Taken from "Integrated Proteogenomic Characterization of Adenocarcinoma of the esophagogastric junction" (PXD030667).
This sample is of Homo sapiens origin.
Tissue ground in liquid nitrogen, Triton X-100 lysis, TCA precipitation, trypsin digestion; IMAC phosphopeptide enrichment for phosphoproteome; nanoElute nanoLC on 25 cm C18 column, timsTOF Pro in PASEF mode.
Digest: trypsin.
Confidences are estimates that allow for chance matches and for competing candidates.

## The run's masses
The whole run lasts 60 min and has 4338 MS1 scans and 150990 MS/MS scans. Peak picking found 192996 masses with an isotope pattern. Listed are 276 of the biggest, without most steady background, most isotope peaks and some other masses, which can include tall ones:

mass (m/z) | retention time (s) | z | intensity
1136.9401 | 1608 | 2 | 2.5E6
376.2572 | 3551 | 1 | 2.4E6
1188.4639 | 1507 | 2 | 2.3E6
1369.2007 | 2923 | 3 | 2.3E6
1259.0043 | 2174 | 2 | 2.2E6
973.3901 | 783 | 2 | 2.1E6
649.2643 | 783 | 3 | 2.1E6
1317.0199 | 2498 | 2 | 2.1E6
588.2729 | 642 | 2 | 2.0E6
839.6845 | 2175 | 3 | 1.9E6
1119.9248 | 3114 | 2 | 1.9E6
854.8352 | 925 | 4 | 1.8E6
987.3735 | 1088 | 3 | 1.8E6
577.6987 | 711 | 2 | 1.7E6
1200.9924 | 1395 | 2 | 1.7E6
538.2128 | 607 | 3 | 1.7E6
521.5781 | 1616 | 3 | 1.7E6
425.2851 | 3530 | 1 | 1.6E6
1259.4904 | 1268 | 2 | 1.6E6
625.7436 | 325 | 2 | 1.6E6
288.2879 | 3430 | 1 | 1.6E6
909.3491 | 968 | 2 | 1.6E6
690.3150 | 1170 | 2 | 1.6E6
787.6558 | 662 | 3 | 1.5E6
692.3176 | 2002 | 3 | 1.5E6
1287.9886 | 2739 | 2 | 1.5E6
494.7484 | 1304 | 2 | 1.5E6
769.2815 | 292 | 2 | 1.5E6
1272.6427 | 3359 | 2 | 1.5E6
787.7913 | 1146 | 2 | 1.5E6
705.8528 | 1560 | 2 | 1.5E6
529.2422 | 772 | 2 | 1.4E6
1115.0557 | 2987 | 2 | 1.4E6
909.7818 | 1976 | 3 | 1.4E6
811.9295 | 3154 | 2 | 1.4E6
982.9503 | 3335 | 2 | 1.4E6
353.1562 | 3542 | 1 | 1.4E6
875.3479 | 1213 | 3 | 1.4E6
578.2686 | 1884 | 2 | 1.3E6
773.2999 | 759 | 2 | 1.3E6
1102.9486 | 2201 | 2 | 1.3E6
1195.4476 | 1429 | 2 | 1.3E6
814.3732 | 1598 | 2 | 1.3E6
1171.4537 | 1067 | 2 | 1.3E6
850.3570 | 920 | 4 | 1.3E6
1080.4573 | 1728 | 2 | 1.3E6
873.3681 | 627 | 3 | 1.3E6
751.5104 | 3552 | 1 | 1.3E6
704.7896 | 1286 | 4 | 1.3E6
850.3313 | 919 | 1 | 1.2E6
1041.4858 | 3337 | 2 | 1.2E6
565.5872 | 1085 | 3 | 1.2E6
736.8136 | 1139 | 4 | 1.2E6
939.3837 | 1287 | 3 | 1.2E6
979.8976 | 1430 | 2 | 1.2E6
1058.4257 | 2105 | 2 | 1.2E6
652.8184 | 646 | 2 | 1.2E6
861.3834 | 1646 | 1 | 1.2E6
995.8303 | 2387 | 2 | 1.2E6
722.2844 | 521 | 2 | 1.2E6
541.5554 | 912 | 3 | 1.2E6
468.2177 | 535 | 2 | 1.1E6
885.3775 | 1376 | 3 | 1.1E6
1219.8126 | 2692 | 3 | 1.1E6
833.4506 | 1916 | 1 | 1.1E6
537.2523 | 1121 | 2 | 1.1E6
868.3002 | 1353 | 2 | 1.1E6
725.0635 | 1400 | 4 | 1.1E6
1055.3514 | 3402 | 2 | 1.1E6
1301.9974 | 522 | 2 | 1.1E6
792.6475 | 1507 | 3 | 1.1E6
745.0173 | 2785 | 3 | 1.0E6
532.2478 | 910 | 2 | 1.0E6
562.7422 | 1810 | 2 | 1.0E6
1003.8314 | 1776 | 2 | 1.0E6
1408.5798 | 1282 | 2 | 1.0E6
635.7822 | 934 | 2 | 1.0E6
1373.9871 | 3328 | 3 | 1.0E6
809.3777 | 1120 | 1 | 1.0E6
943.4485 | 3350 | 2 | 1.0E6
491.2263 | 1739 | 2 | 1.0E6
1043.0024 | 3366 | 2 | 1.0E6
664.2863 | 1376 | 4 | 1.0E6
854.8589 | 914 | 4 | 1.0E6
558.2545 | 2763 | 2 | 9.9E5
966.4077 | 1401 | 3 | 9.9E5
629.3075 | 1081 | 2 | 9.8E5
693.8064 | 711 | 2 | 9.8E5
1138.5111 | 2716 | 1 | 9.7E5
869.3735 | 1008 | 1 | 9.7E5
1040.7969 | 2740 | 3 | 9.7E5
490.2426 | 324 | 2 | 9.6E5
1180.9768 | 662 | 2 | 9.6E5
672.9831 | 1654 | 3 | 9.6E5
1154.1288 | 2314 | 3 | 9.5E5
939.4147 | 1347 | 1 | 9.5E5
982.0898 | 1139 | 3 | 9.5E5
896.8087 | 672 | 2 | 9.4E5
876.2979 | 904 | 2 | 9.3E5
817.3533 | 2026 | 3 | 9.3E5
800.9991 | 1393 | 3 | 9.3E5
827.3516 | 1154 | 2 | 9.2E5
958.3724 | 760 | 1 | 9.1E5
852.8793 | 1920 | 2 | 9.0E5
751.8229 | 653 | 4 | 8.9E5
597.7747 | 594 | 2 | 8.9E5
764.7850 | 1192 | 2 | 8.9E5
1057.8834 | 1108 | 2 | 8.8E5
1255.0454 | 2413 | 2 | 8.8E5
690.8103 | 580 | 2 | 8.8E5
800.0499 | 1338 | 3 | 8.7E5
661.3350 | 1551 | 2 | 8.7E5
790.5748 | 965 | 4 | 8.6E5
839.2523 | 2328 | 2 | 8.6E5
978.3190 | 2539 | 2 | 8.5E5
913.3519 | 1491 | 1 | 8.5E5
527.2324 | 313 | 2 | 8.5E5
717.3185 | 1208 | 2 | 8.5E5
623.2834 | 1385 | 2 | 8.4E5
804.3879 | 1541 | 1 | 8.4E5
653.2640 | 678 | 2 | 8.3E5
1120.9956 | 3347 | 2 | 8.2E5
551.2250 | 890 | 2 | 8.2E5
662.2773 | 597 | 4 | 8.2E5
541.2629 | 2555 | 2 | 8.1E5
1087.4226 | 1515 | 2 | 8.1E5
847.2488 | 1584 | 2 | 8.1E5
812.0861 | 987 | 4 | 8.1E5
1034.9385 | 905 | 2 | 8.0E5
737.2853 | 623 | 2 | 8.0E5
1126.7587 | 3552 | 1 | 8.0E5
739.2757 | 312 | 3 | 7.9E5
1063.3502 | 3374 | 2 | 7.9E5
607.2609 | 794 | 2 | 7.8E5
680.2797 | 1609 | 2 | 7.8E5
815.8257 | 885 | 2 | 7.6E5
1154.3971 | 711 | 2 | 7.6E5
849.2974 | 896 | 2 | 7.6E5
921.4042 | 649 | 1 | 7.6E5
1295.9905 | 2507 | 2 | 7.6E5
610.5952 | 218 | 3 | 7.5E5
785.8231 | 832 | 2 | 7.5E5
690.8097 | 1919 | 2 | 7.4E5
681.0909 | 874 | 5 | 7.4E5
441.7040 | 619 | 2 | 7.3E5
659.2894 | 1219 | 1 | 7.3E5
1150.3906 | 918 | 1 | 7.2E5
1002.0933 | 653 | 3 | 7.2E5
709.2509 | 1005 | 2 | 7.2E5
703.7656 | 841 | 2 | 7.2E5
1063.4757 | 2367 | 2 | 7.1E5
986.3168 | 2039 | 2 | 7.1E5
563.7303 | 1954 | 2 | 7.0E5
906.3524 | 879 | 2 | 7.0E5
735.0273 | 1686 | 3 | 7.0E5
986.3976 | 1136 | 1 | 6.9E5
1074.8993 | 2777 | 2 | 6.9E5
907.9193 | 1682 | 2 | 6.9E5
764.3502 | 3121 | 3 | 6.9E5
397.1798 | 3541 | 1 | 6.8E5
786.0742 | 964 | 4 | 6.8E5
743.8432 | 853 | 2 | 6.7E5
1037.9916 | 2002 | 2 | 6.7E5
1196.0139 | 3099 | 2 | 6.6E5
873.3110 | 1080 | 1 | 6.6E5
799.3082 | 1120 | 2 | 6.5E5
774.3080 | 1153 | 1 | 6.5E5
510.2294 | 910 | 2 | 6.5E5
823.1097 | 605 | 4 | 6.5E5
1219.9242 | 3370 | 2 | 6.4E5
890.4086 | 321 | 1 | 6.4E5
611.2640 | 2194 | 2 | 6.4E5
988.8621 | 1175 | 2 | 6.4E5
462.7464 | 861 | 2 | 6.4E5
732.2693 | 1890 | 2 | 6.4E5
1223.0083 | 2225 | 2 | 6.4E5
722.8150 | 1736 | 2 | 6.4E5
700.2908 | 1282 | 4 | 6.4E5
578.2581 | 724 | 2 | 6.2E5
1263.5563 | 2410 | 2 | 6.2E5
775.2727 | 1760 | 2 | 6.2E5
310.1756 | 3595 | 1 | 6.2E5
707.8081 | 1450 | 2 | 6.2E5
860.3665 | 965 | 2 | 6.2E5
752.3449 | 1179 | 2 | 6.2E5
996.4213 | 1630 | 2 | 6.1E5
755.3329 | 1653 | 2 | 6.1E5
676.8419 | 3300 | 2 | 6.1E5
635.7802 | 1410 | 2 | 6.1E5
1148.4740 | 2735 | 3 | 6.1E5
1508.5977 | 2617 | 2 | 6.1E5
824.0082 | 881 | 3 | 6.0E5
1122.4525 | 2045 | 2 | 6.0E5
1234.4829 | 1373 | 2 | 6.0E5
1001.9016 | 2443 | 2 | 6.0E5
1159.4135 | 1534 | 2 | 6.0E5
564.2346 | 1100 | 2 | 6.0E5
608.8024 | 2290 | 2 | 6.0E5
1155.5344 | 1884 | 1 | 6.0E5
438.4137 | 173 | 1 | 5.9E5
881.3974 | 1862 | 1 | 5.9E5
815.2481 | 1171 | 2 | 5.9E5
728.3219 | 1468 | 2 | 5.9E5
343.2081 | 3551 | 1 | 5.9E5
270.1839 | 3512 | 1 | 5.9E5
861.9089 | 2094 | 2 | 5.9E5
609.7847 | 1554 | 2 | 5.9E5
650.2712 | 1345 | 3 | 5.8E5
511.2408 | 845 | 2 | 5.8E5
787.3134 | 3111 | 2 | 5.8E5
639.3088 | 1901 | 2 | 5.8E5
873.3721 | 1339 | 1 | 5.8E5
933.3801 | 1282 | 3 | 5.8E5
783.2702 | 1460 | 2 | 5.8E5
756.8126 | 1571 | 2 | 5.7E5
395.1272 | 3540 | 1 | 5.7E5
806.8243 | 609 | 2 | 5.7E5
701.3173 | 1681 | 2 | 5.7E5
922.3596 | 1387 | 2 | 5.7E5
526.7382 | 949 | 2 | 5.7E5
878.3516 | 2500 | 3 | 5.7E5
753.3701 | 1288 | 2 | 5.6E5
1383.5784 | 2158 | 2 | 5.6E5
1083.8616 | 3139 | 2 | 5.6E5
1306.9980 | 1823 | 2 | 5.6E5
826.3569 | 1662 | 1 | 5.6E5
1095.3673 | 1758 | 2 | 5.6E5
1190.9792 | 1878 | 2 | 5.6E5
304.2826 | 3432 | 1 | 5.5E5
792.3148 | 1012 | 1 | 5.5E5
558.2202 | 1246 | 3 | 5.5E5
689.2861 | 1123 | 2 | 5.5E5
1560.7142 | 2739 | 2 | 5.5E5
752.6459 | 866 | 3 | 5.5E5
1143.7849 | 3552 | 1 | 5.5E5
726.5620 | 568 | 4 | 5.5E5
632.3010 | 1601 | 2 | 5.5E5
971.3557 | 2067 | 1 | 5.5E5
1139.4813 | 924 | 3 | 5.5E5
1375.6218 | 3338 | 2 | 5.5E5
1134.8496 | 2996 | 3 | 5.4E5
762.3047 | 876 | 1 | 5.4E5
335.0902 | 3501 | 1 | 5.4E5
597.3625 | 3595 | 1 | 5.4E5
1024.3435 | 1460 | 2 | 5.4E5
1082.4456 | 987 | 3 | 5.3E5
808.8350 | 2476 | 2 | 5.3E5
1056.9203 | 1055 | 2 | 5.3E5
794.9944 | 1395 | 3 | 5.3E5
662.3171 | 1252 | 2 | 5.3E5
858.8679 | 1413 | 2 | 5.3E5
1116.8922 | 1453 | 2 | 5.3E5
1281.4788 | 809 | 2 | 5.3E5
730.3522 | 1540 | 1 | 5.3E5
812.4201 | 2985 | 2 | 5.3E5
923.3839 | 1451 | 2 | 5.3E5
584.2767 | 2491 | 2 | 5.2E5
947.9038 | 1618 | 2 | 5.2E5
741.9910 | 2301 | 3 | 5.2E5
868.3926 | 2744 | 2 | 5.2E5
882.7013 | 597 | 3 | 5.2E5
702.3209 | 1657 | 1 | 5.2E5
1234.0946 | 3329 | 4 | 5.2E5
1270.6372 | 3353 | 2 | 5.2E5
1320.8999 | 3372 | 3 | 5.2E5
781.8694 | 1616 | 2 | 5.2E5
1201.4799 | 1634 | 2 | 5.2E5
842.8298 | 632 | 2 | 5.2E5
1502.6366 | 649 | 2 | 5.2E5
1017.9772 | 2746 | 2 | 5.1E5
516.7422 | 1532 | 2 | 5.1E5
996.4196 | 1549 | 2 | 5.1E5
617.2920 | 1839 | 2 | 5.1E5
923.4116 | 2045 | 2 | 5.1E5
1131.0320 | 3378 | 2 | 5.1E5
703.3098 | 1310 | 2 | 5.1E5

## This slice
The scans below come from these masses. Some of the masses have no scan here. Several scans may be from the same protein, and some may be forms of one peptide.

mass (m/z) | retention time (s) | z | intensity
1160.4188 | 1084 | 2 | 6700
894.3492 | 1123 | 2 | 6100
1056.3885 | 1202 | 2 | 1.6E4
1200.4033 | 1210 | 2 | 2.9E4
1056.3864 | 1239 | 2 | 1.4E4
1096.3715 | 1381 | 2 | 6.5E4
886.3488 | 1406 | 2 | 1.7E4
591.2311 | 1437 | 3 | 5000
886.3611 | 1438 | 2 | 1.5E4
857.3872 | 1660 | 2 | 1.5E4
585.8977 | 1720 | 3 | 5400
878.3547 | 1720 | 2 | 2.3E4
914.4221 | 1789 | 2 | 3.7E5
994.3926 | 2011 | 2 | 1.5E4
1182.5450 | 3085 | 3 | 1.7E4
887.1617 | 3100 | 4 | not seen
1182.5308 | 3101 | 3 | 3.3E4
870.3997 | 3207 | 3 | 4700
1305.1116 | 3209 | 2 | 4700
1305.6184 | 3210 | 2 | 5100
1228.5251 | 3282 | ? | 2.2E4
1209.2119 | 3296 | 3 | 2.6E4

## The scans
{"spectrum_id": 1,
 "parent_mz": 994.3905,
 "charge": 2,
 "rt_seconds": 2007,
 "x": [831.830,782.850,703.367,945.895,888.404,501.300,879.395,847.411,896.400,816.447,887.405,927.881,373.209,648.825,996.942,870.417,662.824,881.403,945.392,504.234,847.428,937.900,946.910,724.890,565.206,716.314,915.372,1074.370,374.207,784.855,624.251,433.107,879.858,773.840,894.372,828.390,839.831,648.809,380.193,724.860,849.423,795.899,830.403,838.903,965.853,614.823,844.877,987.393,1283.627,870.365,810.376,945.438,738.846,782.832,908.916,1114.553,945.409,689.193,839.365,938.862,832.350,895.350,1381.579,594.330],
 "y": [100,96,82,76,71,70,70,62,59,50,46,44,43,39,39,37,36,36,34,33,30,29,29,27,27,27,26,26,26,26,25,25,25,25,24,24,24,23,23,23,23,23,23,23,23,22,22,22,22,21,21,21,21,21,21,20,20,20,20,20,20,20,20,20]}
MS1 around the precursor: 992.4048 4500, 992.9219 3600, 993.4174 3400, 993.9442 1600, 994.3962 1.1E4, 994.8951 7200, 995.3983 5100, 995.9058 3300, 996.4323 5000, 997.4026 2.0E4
What it could be: {"NLTS[Phospho]S[Phospho]S[Phospho]LNDISDKPEK": "40%", "NLT[Phospho]SS[Phospho]S[Phospho]LNDISDKPEK": "25%", "NLT[Phospho]S[Phospho]SS[Phospho]LNDISDKPEK": "15%"}
Positional isomers that this scan does not fully resolve.
Protein: Electrogenic sodium bicarbonate cotransporter 1 (SLC4A4, Q9Y6R1), if the peptide is right
Marked peaks, assuming the first:
y14-H3PO4 2+: 831.830
y6: 703.367
precursor-H3PO4 2+ iso1: 945.895
y4: 501.300
y7: 816.447
y3: 373.209
precursor-H3PO4 2+: 945.392
b5-H3PO4: 565.206
b9-H3PO4: 1074.370

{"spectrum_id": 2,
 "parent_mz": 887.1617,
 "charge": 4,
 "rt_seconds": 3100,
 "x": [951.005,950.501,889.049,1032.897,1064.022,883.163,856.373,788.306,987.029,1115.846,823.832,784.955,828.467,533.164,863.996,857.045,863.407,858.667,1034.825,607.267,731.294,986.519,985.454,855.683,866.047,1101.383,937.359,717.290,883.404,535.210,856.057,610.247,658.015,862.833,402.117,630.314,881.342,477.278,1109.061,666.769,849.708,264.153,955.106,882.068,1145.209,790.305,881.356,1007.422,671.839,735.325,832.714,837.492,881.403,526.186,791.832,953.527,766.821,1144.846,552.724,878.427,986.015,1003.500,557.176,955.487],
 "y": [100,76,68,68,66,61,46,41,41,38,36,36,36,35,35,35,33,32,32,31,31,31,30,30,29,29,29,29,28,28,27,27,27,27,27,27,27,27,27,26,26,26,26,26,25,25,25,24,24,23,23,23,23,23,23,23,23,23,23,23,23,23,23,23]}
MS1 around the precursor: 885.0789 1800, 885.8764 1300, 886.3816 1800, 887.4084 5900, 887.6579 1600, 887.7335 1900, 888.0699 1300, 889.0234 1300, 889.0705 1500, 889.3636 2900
What it could be: {"ISENY[Phospho]SDKSDIENADESSSSILKPLISPAAER": "75%", "ISENYSDKS[Phospho]DIENADESSSSILKPLISPAAER": "10%", "ISENYS[Phospho]DKSDIENADESSSSILKPLISPAAER": "5%"}
Positional isomers that this scan does not fully resolve.
Protein: Electrogenic sodium bicarbonate cotransporter 1 (SLC4A4, Q9Y6R1)
Marked peaks, assuming the first:
y18 2+ iso1: 951.005
y18 2+: 950.501
b18 2+: 1032.897
b13 2+: 788.306
y19 2+ iso2: 987.029
y30 3+: 1115.846
b14 2+: 823.832
y15 2+: 784.955
y16 2+: 828.467
y28 3+: 1034.825
b12 2+: 731.294
y19 2+ iso1: 986.519
b16-NH3 2+: 937.359
y6: 630.314
b15 2+: 881.342
y9 2+: 477.278
b11 2+: 666.769
y9: 953.527
y31 3+: 1144.846
b9 2+: 552.724
y19 2+: 986.015

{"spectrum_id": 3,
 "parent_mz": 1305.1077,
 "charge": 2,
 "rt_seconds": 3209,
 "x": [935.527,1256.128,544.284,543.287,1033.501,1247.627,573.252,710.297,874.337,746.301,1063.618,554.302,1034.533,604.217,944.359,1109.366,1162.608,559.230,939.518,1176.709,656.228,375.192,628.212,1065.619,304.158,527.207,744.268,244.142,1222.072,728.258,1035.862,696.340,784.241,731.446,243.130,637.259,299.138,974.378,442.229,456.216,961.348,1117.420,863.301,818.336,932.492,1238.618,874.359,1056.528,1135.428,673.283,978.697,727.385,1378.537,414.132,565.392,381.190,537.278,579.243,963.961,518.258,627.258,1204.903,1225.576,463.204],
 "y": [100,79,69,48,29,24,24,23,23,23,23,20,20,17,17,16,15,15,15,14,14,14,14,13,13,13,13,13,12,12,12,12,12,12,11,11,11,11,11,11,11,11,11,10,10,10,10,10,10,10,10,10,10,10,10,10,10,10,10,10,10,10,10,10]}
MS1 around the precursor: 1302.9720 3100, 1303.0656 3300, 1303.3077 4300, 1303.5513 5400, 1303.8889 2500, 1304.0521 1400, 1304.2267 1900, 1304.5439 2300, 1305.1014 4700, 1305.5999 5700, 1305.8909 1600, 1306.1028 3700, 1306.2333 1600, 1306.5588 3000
What it could be: {"SDIENADESSSSILKPLIS[Phospho]PAAER": "90%"}
Protein: Electrogenic sodium bicarbonate cotransporter 1 (SLC4A4, Q9Y6R1)
Marked peaks:
y9-H3PO4: 935.527
precursor-H3PO4 2+: 1256.128
y5: 543.287
y9: 1033.501
b8: 874.337
y10-H3PO4: 1063.618
b9-NH3: 944.359
b5: 559.230
y11-H3PO4: 1176.709
y3: 375.192
y2: 304.158
b7-NH3: 728.258
b11-H2O: 1117.420
b11: 1135.428

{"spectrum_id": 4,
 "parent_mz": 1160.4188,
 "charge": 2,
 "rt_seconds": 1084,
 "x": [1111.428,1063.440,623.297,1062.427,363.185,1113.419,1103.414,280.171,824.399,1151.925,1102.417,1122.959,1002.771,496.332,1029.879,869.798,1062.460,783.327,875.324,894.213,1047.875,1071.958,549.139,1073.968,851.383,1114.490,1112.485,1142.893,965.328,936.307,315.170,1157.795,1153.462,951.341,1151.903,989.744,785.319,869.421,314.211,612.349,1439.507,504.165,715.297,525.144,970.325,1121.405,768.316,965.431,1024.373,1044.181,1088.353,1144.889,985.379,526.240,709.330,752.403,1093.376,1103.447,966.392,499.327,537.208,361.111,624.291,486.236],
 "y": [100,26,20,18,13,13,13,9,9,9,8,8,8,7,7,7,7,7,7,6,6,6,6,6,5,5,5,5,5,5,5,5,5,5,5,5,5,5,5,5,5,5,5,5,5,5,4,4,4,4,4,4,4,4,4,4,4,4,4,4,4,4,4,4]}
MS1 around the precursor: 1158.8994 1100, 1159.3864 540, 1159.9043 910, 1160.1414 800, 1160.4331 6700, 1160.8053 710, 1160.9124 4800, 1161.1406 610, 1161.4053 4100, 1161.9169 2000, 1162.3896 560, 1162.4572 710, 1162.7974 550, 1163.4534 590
What it could be: {"KKGS[Phospho]LDS[Phospho]DNDDSDC[Carbamidomethyl]PYSEK": "80%"}
Protein: Electrogenic sodium bicarbonate cotransporter 1 (SLC4A4, Q9Y6R1), if the peptide is right
Marked peaks:
precursor-H3PO4 2+: 1111.428
y5: 623.297
y3: 363.185
y6: 783.327
precursor-NH3 2+: 1151.903
b13-H3PO4: 1439.507
b16-H2O 2+: 970.325
b9-NH3: 1088.353
y8: 985.379
y4: 526.240

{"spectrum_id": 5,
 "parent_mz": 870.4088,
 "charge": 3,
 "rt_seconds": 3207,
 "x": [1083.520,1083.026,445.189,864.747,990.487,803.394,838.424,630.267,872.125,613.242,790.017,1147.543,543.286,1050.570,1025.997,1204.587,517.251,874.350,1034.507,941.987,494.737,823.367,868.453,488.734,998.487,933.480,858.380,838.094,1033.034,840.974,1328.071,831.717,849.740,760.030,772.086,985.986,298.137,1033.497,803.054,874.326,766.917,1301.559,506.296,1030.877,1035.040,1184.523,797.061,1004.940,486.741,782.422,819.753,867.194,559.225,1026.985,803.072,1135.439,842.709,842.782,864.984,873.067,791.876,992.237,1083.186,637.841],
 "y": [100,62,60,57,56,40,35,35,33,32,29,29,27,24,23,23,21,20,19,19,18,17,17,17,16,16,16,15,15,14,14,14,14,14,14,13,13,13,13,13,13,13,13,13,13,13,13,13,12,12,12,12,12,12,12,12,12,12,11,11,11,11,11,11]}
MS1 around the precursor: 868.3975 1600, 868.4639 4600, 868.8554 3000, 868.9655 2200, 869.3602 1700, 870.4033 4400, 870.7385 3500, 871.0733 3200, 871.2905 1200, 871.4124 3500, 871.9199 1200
The same neutral mass as scan 3, at another charge and at about the same time. Recurring here: that scan's b5, b8, b11, y5 and y9.
What it could be: {"SDIENADESSSSILKPLIS[Phospho]PAAER": "90%"}
Protein: Electrogenic sodium bicarbonate cotransporter 1 (SLC4A4, Q9Y6R1)
Marked peaks:
y20 2+ iso1: 1083.520
y20 2+: 1083.026
b4: 445.189
precursor-NH3 3+: 864.747
y18 2+: 990.487
b6: 630.267
b6-NH3: 613.242
y21 2+: 1147.543
y5: 543.286
y19 2+: 1025.997
y9 2+: 517.251
b8: 874.350
y7: 823.367
y16 2+: 868.453
b3-H2O: 298.137
y9: 1033.497
y22 3+: 803.054
b5: 559.225
b11: 1135.439
y11 2+: 637.841

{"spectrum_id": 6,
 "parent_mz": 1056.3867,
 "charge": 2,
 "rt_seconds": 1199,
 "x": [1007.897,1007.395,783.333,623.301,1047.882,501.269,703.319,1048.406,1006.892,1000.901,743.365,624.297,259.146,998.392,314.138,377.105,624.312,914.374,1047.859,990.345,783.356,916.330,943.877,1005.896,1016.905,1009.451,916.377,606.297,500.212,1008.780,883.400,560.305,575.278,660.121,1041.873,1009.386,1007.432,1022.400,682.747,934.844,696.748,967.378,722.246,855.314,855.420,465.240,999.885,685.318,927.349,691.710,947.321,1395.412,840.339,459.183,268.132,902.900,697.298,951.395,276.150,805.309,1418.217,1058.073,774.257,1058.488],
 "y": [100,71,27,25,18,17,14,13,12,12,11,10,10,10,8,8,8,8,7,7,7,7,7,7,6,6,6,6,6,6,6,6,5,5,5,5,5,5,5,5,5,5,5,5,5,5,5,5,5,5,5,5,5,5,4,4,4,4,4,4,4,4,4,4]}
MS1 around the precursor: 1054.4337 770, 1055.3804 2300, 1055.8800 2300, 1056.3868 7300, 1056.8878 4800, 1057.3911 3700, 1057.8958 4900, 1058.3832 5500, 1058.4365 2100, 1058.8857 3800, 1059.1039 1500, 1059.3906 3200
What it could be: {"KGSLDSDNDDS[Phospho]DC[Carbamidomethyl]PYSEK": "85%"}
Protein: Electrogenic sodium bicarbonate cotransporter 1 (SLC4A4, Q9Y6R1)
Marked peaks:
precursor-H3PO4 2+ iso1: 1007.897
precursor-H3PO4 2+: 1007.395
y6: 783.333
y5: 623.301
precursor-NH3 2+: 1047.882
b5: 501.269
b7: 703.319
b9-H2O: 914.374
y8-H3PO4: 967.378
b7-H2O: 685.318
y2: 276.150

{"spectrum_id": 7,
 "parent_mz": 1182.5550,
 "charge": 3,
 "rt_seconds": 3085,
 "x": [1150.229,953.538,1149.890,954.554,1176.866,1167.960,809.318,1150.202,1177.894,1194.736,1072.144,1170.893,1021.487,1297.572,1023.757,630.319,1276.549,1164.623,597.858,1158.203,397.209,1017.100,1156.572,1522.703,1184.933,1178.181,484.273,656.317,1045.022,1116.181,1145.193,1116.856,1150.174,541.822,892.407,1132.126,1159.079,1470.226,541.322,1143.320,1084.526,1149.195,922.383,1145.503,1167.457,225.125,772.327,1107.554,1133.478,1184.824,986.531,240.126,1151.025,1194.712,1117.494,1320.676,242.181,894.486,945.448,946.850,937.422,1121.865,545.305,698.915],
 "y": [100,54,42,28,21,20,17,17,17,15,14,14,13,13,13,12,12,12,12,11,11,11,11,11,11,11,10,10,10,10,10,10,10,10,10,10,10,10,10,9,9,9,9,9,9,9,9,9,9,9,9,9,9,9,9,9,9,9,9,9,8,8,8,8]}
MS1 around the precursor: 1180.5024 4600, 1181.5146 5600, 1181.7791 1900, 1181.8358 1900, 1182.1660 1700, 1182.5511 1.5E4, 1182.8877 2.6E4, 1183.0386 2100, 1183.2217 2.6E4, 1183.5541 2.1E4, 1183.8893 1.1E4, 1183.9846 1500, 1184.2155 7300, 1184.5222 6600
What it could be: {"ISENYSDKS[Phospho]DIENADESSSSILKPLISPAAER": "40%", "ISENYSDKSDIENADESSS[Phospho]SILKPLISPAAER": "10%", "ISENYSDKSDIENADES[Phospho]SSSILKPLISPAAER": "10%", "ISENYSDKSDIENADESS[Phospho]SSILKPLISPAAER": "10%"}
Positional isomers that this scan does not fully resolve.
Protein: Electrogenic sodium bicarbonate cotransporter 1 (SLC4A4, Q9Y6R1), if the peptide is right
Marked peaks, assuming the first:
precursor-H3PO4 3+ iso1: 1150.229
y9: 953.538
precursor-H3PO4 3+: 1149.890
precursor-NH3 3+: 1176.866
b21-NH3 2+: 1167.960
b7: 809.318
y6: 630.319
y11 2+: 597.858
y10 2+ iso1: 541.822
y27 2+: 1470.226
y10 2+: 541.322
b21-H2O 2+: 1167.457
y21 2+: 1107.554
y11: 1194.712
b8: 937.422

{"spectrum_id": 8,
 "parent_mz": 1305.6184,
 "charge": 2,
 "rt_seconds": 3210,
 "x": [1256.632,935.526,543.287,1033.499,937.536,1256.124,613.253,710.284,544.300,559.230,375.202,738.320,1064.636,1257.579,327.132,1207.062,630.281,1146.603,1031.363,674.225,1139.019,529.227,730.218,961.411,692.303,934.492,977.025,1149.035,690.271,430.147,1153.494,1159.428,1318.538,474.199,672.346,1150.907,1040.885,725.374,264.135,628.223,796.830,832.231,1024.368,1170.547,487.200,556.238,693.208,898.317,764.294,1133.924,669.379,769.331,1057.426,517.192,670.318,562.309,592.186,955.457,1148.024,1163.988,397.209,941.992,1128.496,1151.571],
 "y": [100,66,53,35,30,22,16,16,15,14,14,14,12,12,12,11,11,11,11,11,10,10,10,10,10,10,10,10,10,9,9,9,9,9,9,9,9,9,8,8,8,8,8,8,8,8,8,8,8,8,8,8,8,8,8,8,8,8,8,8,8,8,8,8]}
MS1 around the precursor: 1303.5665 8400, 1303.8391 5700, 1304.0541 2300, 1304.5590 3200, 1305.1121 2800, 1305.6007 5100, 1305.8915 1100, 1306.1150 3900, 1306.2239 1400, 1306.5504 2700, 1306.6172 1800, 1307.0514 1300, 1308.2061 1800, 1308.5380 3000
What it could be: {"SDIENADESSSSILKPLIS[Phospho]PAAER selected as M+1": "90%"}
Protein: Electrogenic sodium bicarbonate cotransporter 1 (SLC4A4, Q9Y6R1)
Marked peaks:
precursor-H3PO4 2+ iso1: 1256.632
y9-H3PO4: 935.526
y5: 543.287
y9: 1033.499
precursor-H3PO4 2+: 1256.124
b6-NH3: 613.253
y6: 710.284
b5: 559.230
y3: 375.202
b6: 630.281
b10-NH3: 1031.363
y21-NH3 2+: 1139.019
y19-H3PO4 2+: 977.025
b13-NH3: 1318.538

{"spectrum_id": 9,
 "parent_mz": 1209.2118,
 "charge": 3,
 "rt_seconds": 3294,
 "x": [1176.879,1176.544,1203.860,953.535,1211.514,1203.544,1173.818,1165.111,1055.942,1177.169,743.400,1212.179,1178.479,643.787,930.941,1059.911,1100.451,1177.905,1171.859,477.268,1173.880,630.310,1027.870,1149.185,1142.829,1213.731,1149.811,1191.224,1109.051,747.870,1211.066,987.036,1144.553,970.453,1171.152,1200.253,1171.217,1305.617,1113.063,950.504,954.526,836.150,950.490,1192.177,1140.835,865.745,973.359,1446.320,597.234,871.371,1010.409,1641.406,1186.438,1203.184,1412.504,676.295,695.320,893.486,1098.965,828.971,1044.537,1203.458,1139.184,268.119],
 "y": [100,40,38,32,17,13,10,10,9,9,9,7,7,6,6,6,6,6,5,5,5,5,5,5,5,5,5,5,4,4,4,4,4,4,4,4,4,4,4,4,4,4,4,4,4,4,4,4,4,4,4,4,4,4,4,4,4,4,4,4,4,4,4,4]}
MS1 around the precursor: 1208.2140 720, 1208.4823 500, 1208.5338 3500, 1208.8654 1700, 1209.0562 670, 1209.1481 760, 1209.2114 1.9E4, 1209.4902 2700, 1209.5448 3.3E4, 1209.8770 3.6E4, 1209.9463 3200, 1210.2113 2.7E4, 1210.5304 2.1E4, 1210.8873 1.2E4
What it could be: {"IS[Phospho]ENYSDKS[Phospho]DIENADESSSSILKPLISPAAER": "15%", "ISENYS[Phospho]DKS[Phospho]DIENADESSSSILKPLISPAAER": "5%", "IS[Phospho]ENYS[Phospho]DKSDIENADESSSSILKPLISPAAER": "5%"}
Positional isomers that this scan does not fully resolve.
Protein: Electrogenic sodium bicarbonate cotransporter 1 (SLC4A4, Q9Y6R1), if the peptide is right
Marked peaks, assuming the first:
precursor-H3PO4 3+ iso1: 1176.879
precursor-H3PO4 3+: 1176.544
y9: 953.535
precursor-NH3 3+: 1203.544
y7: 743.400
y9 2+: 477.268
y6: 630.310
y18 2+: 950.504
precursor-H2O 3+: 1203.184
b11: 1412.504
b6-H3PO4: 676.295

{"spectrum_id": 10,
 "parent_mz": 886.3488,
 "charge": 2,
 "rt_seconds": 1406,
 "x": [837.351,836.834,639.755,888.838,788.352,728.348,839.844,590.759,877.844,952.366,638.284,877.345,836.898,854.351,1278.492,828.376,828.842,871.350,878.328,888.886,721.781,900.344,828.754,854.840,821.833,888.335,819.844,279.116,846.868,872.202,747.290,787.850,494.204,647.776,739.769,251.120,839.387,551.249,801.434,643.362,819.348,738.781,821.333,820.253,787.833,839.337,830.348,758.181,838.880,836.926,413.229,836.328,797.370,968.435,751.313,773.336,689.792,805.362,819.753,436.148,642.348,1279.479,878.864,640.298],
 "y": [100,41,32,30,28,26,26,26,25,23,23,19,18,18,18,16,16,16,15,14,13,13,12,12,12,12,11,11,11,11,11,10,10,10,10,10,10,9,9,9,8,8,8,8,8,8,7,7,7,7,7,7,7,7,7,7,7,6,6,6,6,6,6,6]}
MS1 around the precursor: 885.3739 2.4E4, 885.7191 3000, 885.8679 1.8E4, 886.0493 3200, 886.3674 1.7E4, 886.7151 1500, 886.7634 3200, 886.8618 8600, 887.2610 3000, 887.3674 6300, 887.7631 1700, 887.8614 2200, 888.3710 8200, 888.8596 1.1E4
What it could be: {"MFTNPDNGS[Phospho]PAM[Oxidation]THR": "99%"}
Protein: Electrogenic sodium bicarbonate cotransporter 1 (SLC4A4, Q9Y6R1)
Marked peaks:
precursor-H3PO4 2+: 837.351
y11 2+: 639.755
y6: 728.348
y11-H3PO4 2+: 590.759
precursor-NH3 2+: 877.844
y8: 952.366
b8: 877.345
precursor-CH4SO 2+: 854.351
y11: 1278.492
y7-NH3: 878.328
b2: 279.116
y13 2+: 747.290
b4: 494.204
y12-H3PO4 2+: 647.776
a2: 251.120
y13-NH3 2+: 738.781
y3: 413.229
y7-H3PO4: 797.370
y9-H3PO4: 968.435

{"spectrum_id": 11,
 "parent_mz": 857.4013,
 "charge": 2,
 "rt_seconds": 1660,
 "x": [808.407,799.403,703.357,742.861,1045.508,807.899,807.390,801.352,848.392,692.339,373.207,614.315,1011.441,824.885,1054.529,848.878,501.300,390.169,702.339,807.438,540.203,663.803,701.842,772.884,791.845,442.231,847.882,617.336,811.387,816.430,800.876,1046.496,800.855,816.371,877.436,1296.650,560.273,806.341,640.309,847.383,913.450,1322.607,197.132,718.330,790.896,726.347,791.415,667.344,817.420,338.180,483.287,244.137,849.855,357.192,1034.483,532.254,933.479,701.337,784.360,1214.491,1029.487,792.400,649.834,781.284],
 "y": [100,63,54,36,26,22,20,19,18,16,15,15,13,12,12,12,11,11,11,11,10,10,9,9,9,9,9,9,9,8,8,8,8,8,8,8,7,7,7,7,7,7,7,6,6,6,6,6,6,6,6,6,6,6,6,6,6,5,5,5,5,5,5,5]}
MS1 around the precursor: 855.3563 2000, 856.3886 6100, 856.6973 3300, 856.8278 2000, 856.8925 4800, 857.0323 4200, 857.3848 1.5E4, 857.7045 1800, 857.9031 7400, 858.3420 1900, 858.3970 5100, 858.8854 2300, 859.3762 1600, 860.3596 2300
What it could be: {"LTSSS[Phospho]LNDISDKPEK": "70%", "LTSS[Phospho]SLNDISDKPEK": "15%", "LTS[Phospho]SSLNDISDKPEK": "10%", "LT[Phospho]SSSLNDISDKPEK": "5%"}
Positional isomers that this scan does not fully resolve.
Protein: Electrogenic sodium bicarbonate cotransporter 1 (SLC4A4, Q9Y6R1)
Marked peaks, assuming the first:
precursor-H3PO4 2+: 808.407
y7-NH3: 799.403
y6: 703.357
y9: 1045.508
precursor-H2O 2+: 848.392
y3: 373.207
y11-H3PO4 2+: 614.315
b9: 1011.441
precursor-NH3 2+: 848.878
y4: 501.300
y13-H3PO4 2+ iso2: 702.339
y13-H3PO4 2+ iso1: 701.842
y14-H2O 2+: 791.845
y7: 816.430
y14 2+: 800.855
b9-H3PO4: 913.450
b2-H2O: 197.132
y4-H2O: 483.287
y13-H3PO4 2+: 701.337

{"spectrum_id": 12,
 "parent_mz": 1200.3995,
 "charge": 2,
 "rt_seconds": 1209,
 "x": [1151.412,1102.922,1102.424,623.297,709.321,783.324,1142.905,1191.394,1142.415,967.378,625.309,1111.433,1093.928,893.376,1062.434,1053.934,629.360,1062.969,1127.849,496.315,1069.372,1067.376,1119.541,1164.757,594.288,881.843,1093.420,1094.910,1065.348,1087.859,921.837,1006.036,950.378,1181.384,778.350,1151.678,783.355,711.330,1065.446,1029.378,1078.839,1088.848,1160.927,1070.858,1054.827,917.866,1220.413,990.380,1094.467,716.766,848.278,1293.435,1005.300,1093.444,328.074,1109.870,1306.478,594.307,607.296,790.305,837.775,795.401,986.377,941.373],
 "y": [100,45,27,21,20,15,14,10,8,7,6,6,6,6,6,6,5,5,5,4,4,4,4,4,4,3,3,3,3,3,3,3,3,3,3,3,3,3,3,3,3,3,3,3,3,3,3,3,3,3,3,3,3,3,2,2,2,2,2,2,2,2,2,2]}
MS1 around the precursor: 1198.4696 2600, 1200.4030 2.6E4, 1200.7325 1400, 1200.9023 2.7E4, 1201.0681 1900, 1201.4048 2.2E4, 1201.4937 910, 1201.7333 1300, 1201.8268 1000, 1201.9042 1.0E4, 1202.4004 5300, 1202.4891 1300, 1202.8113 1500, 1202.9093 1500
What it could be: {"KKGS[Phospho]LDS[Phospho]DNDDS[Phospho]DC[Carbamidomethyl]PYSEK": "75%"}
Protein: Electrogenic sodium bicarbonate cotransporter 1 (SLC4A4, Q9Y6R1), if the peptide is right
Marked peaks:
precursor-H3PO4 2+: 1151.412
y5: 623.297
b6: 709.321
y6: 783.324
precursor-H2O 2+: 1191.394
y8-H3PO4: 967.378
b8-H3PO4: 893.376
b5-H3PO4: 496.315
y8: 1065.348
b10: 1220.413

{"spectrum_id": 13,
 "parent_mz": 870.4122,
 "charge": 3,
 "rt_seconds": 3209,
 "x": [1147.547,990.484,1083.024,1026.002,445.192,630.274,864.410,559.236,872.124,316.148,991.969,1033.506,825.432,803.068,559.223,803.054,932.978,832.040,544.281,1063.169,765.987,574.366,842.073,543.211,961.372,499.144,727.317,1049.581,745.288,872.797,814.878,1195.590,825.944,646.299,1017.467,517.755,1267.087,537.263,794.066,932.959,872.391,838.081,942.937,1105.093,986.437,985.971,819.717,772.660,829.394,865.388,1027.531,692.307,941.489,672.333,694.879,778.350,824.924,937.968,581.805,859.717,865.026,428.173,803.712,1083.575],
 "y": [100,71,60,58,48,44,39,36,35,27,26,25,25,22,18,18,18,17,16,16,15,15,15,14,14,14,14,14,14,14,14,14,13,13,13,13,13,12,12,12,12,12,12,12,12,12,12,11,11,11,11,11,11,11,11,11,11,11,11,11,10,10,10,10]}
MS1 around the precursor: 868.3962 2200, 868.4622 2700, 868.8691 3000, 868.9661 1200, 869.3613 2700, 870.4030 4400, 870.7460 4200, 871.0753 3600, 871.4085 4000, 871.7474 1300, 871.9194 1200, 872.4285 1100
The same precursor as scan 5 and at about the same time. Shared peaks include that scan's b4, b5, b6, y9, y18 2+, y19 2+, y20 2+ and y21 2+.
What it could be: {"SDIENADESSSSILKPLIS[Phospho]PAAER": "90%"}
Protein: Electrogenic sodium bicarbonate cotransporter 1 (SLC4A4, Q9Y6R1)
Marked peaks:
y21 2+: 1147.547
y18 2+: 990.484
y20 2+: 1083.024
y19 2+: 1026.002
b4: 445.192
b6: 630.274
precursor-H2O 3+: 864.410
b5: 559.236
b3: 316.148
y9: 1033.506
y17 2+: 932.978
b9: 961.372

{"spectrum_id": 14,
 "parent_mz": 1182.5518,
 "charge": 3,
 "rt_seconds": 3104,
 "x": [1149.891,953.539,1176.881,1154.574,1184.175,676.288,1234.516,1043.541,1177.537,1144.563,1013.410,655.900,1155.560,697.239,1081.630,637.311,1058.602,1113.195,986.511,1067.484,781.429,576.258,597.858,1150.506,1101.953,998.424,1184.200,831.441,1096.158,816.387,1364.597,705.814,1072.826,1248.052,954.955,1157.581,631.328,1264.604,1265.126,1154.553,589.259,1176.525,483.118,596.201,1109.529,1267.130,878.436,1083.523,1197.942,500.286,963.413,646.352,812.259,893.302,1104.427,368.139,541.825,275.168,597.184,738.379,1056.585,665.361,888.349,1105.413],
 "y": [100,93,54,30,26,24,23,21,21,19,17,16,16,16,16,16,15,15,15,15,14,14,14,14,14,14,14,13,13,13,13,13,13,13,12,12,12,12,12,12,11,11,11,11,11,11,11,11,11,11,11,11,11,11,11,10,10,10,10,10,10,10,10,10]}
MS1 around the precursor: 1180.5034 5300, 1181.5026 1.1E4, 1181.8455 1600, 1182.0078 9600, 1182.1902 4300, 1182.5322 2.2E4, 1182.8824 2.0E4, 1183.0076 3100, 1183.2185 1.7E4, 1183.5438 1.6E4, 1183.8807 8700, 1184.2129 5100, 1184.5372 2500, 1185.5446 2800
What it could be: {"IS[Phospho]ENYSDKSDIENADESSSSILKPLISPAAER": "45%", "ISENYS[Phospho]DKSDIENADESSSSILKPLISPAAER": "10%"}
Positional isomers that this scan does not fully resolve.
Protein: Electrogenic sodium bicarbonate cotransporter 1 (SLC4A4, Q9Y6R1), if the peptide is right
Marked peaks, assuming the first:
precursor-H3PO4 3+: 1149.891
y9: 953.539
precursor-NH3 3+: 1176.881
b6-H3PO4: 676.288
y10: 1081.630
y11 2+: 597.858
b23-H3PO4 2+: 1248.052
y24 2+: 1265.126
b5-H3PO4: 589.259
precursor-H2O 3+: 1176.525
b9: 1104.427

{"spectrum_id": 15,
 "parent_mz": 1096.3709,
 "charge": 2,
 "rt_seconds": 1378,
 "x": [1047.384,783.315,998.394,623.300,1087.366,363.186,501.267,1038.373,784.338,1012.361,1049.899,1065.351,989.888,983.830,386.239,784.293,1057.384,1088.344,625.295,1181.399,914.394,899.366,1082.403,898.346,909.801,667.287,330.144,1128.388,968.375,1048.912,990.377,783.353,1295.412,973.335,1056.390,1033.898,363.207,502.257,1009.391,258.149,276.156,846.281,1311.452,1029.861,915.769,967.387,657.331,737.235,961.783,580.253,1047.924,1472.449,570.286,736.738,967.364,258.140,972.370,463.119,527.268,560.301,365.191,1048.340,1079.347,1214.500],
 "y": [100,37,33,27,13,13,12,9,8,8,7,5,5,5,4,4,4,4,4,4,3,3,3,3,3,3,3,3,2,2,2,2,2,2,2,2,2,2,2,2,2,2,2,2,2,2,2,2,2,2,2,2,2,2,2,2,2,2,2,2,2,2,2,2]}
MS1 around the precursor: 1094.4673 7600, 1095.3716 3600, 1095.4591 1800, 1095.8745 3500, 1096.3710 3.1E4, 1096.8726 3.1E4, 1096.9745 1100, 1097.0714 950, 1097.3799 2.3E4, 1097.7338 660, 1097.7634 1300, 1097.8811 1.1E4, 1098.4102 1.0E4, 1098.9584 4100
Compared with scan 6, the neutral mass is about 79.97 Da heavier. Recurring here: that scan's b5, y2 and y5.
What it could be: {"KGSLDS[Phospho]DNDDS[Phospho]DC[Carbamidomethyl]PYSEK": "99%"}
Protein: Electrogenic sodium bicarbonate cotransporter 1 (SLC4A4, Q9Y6R1)
Marked peaks:
precursor-H3PO4 2+: 1047.384
y5: 623.300
precursor-H2O 2+: 1087.366
y3: 363.186
b5: 501.267
b9: 1012.361
y8: 1065.351
b4: 386.239
b9-H3PO4: 914.394
y9-H3PO4: 1082.403
b16-H3PO4 2+: 909.801
y10: 1295.412
y2: 276.156
b12-H3PO4: 1311.452
y8-H3PO4: 967.387
b6-H3PO4: 570.286
y8-NH3: 1048.340

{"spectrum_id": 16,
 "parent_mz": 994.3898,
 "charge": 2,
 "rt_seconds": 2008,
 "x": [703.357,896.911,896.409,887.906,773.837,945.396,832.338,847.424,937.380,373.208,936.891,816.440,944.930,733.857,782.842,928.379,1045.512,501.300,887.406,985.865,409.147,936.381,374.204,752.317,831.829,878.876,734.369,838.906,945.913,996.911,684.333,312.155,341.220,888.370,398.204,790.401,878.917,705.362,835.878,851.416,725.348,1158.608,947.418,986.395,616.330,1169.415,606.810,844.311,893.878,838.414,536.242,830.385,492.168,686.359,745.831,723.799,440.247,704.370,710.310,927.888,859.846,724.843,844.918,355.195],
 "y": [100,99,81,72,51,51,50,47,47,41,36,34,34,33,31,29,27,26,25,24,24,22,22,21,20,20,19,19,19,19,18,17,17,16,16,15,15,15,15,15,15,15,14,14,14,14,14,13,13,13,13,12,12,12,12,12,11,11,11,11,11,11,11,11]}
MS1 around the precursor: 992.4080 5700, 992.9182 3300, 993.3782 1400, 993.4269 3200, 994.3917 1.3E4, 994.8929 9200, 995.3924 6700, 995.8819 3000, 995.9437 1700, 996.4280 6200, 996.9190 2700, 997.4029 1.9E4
What it could be: {"NLTS[Phospho]S[Phospho]S[Phospho]LNDISDKPEK": "35%", "NLT[Phospho]SS[Phospho]S[Phospho]LNDISDKPEK": "35%", "NLT[Phospho]S[Phospho]SS[Phospho]LNDISDKPEK": "20%", "NLT[Phospho]S[Phospho]S[Phospho]SLNDISDKPEK": "10%"}
Positional isomers that this scan does not fully resolve.
Protein: Electrogenic sodium bicarbonate cotransporter 1 (SLC4A4, Q9Y6R1)
Marked peaks, assuming the first:
y6: 703.357
precursor-H3PO4 2+: 945.396
y15 2+: 937.380
y3: 373.208
y7: 816.440
y15-H2O 2+: 928.379
y9: 1045.512
y4: 501.300
precursor-NH3 2+: 985.865
y14-H3PO4 2+: 831.829
b3-NH3: 312.155
y15-H3PO4 2+: 888.370
b4-H3PO4: 398.204
y10: 1158.608
y5: 616.330
y3-H2O: 355.195

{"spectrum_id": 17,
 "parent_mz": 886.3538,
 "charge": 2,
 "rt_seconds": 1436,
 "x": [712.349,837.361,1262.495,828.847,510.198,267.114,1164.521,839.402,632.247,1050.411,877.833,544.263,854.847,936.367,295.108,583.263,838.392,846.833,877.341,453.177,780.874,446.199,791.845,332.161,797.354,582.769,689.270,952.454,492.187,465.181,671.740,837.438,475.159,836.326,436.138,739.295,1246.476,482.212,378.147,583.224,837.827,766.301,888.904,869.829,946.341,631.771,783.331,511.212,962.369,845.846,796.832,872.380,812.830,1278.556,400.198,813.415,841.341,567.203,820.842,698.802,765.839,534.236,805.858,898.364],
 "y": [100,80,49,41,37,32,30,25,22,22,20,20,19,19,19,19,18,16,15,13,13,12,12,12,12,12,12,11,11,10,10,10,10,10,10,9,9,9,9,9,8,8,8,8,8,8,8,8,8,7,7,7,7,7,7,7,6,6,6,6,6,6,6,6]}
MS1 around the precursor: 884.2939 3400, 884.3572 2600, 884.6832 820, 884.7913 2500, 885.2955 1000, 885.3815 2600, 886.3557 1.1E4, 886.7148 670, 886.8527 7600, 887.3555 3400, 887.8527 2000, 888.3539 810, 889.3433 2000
What it could be: {"M[Oxidation]FTNPDNGS[Phospho]PAMTHR": "99%"}
Protein: Electrogenic sodium bicarbonate cotransporter 1 (SLC4A4, Q9Y6R1)
Marked peaks:
y6: 712.349
precursor-H3PO4 2+: 837.361
y11: 1262.495
b4: 510.198
a2: 267.114
y11-H3PO4: 1164.521
y9: 1050.411
precursor-NH3 2+: 877.833
y4: 544.263
y8: 936.367
b2: 295.108
y8-H3PO4: 838.392
precursor-H2O 2+: 877.341
b4-CH4SO: 446.199
b3-CH4SO: 332.161
y11-H3PO4 2+: 582.769
b4-H2O: 492.187
b7: 836.326
y13 2+: 739.295
b3-H2O: 378.147
y10 2+: 583.224
b9-H3PO4: 962.369
y14 2+: 812.830
y12-H3PO4: 1278.556
y10-H3PO4 2+: 534.236

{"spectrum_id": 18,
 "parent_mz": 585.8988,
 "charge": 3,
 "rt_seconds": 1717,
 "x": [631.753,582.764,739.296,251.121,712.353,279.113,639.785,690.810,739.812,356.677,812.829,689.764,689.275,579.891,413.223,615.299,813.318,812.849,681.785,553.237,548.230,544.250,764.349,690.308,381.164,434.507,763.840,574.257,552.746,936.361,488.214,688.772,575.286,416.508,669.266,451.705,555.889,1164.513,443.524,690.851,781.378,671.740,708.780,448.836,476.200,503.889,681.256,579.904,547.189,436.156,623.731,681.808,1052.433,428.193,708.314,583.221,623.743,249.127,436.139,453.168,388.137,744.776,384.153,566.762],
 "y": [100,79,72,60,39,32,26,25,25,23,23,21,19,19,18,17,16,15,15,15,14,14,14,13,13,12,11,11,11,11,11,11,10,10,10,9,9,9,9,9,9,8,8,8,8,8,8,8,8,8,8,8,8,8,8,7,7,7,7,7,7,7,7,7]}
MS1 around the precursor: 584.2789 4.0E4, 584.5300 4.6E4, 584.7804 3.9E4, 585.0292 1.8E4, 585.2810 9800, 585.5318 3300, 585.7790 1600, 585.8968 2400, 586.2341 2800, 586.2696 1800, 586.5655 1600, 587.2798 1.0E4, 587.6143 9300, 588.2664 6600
Against scan 10, the neutral mass is about 16.01 Da lighter. Recurring here: scan 10's b2 and y3. Moved by the same mass, divided by the ion's charge: that scan's y6 to 712.353, y8 to 936.361, y11 2+ to 631.753, y13 2+ to 739.296.
What it could be: {"MFTNPDNGS[Phospho]PAMTHR": "99%"}
Protein: Electrogenic sodium bicarbonate cotransporter 1 (SLC4A4, Q9Y6R1)
Marked peaks:
y11 2+: 631.753
y11-H3PO4 2+: 582.764
y13 2+: 739.296
a2: 251.121
y6: 712.353
b2: 279.113
y12-H3PO4 2+: 639.785
y6 2+: 356.677
y14 2+: 812.829
y3: 413.223
y5: 615.299
precursor-H3PO4 3+: 553.237
y13-H3PO4 2+: 690.308
y14-H3PO4 2+: 763.840
y8: 936.361
y12 2+: 688.772
y11-H3PO4: 1164.513
y7-H3PO4: 781.378
b4-H2O: 476.200
precursor-H2O 3+: 579.904
y10 2+: 583.221

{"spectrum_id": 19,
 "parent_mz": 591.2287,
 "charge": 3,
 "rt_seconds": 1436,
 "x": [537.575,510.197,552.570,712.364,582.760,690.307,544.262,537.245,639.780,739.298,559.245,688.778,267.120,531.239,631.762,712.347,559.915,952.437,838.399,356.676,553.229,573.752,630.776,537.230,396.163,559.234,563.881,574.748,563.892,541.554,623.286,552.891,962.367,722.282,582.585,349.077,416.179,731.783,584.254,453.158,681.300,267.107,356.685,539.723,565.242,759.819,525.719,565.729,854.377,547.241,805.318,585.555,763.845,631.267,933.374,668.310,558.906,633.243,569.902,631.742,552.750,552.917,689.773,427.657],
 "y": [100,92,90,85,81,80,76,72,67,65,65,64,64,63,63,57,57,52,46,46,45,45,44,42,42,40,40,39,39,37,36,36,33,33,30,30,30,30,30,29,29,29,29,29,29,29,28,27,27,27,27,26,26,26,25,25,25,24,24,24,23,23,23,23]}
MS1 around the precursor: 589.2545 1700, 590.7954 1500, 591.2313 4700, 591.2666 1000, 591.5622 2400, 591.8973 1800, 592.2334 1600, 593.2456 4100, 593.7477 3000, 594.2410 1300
Same neutral mass as scan 17, at another charge and at about the same time. The peaks in common include that scan's b4, y4, y6 and y13 2+.
What it could be: {"M[Oxidation]FTNPDNGS[Phospho]PAMTHR": "99%"}
Protein: Electrogenic sodium bicarbonate cotransporter 1 (SLC4A4, Q9Y6R1)
Marked peaks:
b4: 510.197
y6: 712.364
y11-H3PO4 2+: 582.760
y13-H3PO4 2+: 690.307
y4: 544.262
y12-H3PO4 2+: 639.780
y13 2+: 739.298
y12 2+: 688.778
a2: 267.120
y11 2+: 631.762
y9-H3PO4: 952.437
y8-H3PO4: 838.399
b3: 396.163
b9-H3PO4: 962.367
b6: 722.282
y6 2+: 356.685
y9 2+: 525.719
precursor-NH3 3+: 585.555
y14-H3PO4 2+: 763.845

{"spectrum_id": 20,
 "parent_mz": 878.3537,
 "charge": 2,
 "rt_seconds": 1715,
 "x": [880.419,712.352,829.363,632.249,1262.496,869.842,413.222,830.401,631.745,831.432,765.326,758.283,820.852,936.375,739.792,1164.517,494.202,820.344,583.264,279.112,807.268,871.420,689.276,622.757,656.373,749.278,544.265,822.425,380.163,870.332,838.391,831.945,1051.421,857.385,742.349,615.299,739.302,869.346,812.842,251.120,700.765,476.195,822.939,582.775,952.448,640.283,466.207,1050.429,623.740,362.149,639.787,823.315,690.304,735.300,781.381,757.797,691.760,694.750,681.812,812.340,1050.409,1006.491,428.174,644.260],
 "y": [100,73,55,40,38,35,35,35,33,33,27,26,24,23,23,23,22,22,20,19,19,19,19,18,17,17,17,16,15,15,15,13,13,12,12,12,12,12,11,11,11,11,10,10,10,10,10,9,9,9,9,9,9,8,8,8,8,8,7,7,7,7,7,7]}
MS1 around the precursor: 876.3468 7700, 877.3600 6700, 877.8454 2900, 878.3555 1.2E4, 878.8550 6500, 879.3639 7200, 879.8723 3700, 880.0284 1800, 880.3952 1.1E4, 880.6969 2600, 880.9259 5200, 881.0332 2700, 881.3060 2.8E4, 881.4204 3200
Same neutral mass as scan 18, in a different charge state and at about the same time. Shared peaks include that scan's b2, y3, y5, y6, y8, y11 2+, y13 2+ and y14 2+.
What it could be: {"MFTNPDNGS[Phospho]PAMTHR": "99%"}
Protein: Electrogenic sodium bicarbonate cotransporter 1 (SLC4A4, Q9Y6R1)
Marked peaks:
y6: 712.352
precursor-H3PO4 2+: 829.363
y11 2+ iso1: 632.249
y11: 1262.496
precursor-NH3 2+: 869.842
y3: 413.222
y11 2+: 631.745
y8: 936.375
y11-H3PO4: 1164.517
b4: 494.202
b7: 820.344
b2: 279.112
y11-H2O 2+: 622.757
y4: 544.265
b3: 380.163
y8-H3PO4: 838.391
y5: 615.299
y13 2+: 739.302
precursor-H2O 2+: 869.346
y14 2+: 812.842
a2: 251.120
b4-H2O: 476.195
y11-H3PO4 2+: 582.775
y9-H3PO4: 952.448
a4: 466.207
b3-H2O: 362.149
y12-H3PO4 2+: 639.787
y13-H3PO4 2+: 690.304
y7-H3PO4: 781.381
y9: 1050.409
TNPD internal: 428.174

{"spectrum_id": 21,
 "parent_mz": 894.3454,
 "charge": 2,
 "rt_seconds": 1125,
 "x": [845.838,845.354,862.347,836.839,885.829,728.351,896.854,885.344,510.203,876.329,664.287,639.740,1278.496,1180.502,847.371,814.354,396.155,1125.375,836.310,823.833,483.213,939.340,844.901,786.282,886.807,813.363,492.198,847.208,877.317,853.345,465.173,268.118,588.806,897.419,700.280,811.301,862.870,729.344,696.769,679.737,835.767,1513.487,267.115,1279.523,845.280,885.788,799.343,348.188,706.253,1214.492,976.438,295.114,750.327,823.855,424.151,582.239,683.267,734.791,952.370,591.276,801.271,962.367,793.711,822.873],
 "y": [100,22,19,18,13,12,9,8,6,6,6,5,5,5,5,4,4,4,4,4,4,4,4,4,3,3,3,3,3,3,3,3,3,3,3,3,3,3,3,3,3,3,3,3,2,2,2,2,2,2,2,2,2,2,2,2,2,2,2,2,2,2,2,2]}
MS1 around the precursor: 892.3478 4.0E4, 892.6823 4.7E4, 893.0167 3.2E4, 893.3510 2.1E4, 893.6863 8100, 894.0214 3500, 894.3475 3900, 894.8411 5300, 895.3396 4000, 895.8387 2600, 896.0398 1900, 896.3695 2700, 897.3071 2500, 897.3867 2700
Relative to scan 17, this peptide measures about 15.98 Da heavier. The peaks in common include that scan's b2, b4 and b7. Shifted by that mass: scan 17's y8 to 952.370, y11 to 1278.496.
What it could be: {"M[Oxidation]FTNPDNGS[Phospho]PAM[Oxidation]THR": "90%"}
Protein: Electrogenic sodium bicarbonate cotransporter 1 (SLC4A4, Q9Y6R1)
Marked peaks:
precursor-H3PO4 2+: 845.354
precursor-CH4SO 2+: 862.347
precursor-NH3 2+: 885.829
y6: 728.351
precursor-H2O 2+: 885.344
b4: 510.203
b8-NH3: 876.329
y11 2+: 639.740
y11: 1278.496
y11-H3PO4: 1180.502
b3: 396.155
b7: 836.310
b4-H2O: 492.198
y12 2+: 696.769
a2: 267.115
y11-CH4SO: 1214.492
b2: 295.114
y8: 952.370
b9-H3PO4: 962.367

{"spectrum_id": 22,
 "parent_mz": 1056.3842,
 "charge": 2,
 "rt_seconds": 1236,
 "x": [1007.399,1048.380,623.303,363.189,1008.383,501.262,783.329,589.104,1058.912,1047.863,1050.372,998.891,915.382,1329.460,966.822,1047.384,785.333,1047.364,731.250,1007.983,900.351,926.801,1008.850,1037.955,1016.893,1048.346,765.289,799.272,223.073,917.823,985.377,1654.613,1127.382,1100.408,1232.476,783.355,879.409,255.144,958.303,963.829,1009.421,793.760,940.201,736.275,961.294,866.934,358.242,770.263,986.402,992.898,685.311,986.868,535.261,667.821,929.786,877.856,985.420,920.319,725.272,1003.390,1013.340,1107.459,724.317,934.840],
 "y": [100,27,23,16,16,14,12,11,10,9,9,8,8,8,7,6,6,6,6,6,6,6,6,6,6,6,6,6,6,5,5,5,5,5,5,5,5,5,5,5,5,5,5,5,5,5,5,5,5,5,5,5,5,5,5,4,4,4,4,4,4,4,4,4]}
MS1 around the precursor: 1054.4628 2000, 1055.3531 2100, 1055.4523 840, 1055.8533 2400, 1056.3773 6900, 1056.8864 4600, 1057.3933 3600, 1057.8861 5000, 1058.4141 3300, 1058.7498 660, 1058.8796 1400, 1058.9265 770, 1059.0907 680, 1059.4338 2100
The same precursor as scan 6. A modification may sit on another residue here, which would move the fragments between the two sites. Shared peaks include that scan's b5, y5 and y6.
What it could be: {"KGSLDS[Phospho]DNDDSDC[Carbamidomethyl]PYSEK": "95%"}
Protein: Electrogenic sodium bicarbonate cotransporter 1 (SLC4A4, Q9Y6R1)
Marked peaks:
precursor-H3PO4 2+: 1007.399
y5: 623.303
y3: 363.189
b5: 501.262
y6: 783.329
precursor-NH3 2+: 1047.863
b12: 1329.460
precursor-H2O 2+: 1047.384
b7-H2O: 765.289
y8: 985.377
b10: 1127.382
y9: 1100.408
b3-H2O: 255.144
y16 2+: 963.829
b14 2+: 793.760
b7-H3PO4: 685.311
y15 2+: 920.319

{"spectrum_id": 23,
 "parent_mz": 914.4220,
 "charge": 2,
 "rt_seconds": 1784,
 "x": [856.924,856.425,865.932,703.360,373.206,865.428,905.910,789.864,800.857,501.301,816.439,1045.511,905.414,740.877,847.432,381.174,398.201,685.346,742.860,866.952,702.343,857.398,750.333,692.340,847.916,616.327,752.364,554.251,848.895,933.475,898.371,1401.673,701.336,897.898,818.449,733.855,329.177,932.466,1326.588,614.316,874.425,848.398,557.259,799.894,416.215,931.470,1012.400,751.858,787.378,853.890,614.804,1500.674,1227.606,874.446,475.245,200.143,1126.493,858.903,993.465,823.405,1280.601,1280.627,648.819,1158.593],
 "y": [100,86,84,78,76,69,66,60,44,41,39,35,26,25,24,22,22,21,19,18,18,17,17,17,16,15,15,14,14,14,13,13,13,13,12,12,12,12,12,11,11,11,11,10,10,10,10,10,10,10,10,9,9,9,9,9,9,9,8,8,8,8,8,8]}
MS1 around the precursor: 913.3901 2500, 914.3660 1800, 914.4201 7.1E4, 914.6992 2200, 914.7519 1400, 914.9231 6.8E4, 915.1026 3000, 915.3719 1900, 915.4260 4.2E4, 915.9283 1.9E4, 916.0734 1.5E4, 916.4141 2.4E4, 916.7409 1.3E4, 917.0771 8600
What it could be: {"NLTSSS[Phospho]LNDISDKPEK": "85%", "NLTSS[Phospho]SLNDISDKPEK": "10%"}
Positional isomers that this scan does not fully resolve.
Protein: Electrogenic sodium bicarbonate cotransporter 1 (SLC4A4, Q9Y6R1)
Marked peaks, assuming the first:
precursor-H3PO4 2+ iso1: 865.932
y6: 703.360
y3: 373.206
precursor-H3PO4 2+: 865.428
precursor-NH3 2+: 905.910
y14 2+: 800.857
y4: 501.301
y7: 816.439
y9: 1045.511
precursor-H2O 2+: 905.414
b4-H2O: 398.201
b7-H3PO4: 685.346
y15 2+: 857.398
y13 2+: 750.333
y5: 616.327
y15-H2O 2+ iso1: 848.895
y13-H3PO4: 1401.673
b3: 329.177
y8 iso1: 932.466
y11-H3PO4 2+: 614.316
y15-H2O 2+: 848.398
b4: 416.215
y8: 931.470
b9: 1012.400
y11-H3PO4: 1227.606
y10: 1158.593

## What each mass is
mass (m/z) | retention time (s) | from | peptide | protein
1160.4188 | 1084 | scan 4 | KKGS[Phospho]LDS[Phospho]DNDDSDC[Carbamidomethyl]PYSEK (uncertain) | SLC4A4, if the peptide is right
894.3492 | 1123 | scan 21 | M[Oxidation]FTNPDNGS[Phospho]PAM[Oxidation]THR | SLC4A4
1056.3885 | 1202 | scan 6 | KGSLDSDNDDS[Phospho]DC[Carbamidomethyl]PYSEK | SLC4A4
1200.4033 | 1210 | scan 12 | KKGS[Phospho]LDS[Phospho]DNDDS[Phospho]DC[Carbamidomethyl]PYSEK (uncertain) | SLC4A4, if the peptide is right
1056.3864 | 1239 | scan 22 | KGSLDS[Phospho]DNDDSDC[Carbamidomethyl]PYSEK | SLC4A4
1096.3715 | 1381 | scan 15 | KGSLDS[Phospho]DNDDS[Phospho]DC[Carbamidomethyl]PYSEK | SLC4A4
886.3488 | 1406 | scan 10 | MFTNPDNGS[Phospho]PAM[Oxidation]THR | SLC4A4
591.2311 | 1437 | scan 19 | M[Oxidation]FTNPDNGS[Phospho]PAMTHR | SLC4A4
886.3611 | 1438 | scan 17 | M[Oxidation]FTNPDNGS[Phospho]PAMTHR | SLC4A4
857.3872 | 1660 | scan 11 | LTSSS[Phospho]LNDISDKPEK (site uncertain) | SLC4A4
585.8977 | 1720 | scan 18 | MFTNPDNGS[Phospho]PAMTHR | SLC4A4
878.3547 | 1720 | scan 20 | MFTNPDNGS[Phospho]PAMTHR | SLC4A4
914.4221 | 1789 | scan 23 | NLTSSS[Phospho]LNDISDKPEK (site uncertain) | SLC4A4
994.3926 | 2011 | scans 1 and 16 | NLTS[Phospho]S[Phospho]S[Phospho]LNDISDKPEK (only a guess) | SLC4A4, if the peptide is right
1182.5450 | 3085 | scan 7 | ISENYSDKS[Phospho]DIENADESSSSILKPLISPAAER (only a guess) | SLC4A4, if the peptide is right
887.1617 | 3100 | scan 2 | ISENY[Phospho]SDKSDIENADESSSSILKPLISPAAER (site uncertain) | SLC4A4
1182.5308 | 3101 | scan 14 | IS[Phospho]ENYSDKSDIENADESSSSILKPLISPAAER (only a guess) | SLC4A4, if the peptide is right
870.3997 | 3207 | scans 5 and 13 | SDIENADESSSSILKPLIS[Phospho]PAAER | SLC4A4
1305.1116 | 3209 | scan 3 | SDIENADESSSSILKPLIS[Phospho]PAAER | SLC4A4
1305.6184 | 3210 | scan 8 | SDIENADESSSSILKPLIS[Phospho]PAAER selected as M+1 | SLC4A4
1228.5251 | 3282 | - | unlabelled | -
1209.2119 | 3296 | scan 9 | IS[Phospho]ENYSDKS[Phospho]DIENADESSSSILKPLISPAAER (only a guess) | SLC4A4, if the peptide is right

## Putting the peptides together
- Scans 2, 3, 5, 6, 8, 10, 11, 13, 15, 16, 17, 18, 19, 20, 21, 22 and 23: 6 peptides of Electrogenic sodium bicarbonate cotransporter 1 (SLC4A4, Q9Y6R1). These scans cover residues 60-91, 237-267 and 1024-1041 of its 1079 residues. Scans 1, 4, 7, 9, 12 and 14 may belong here too.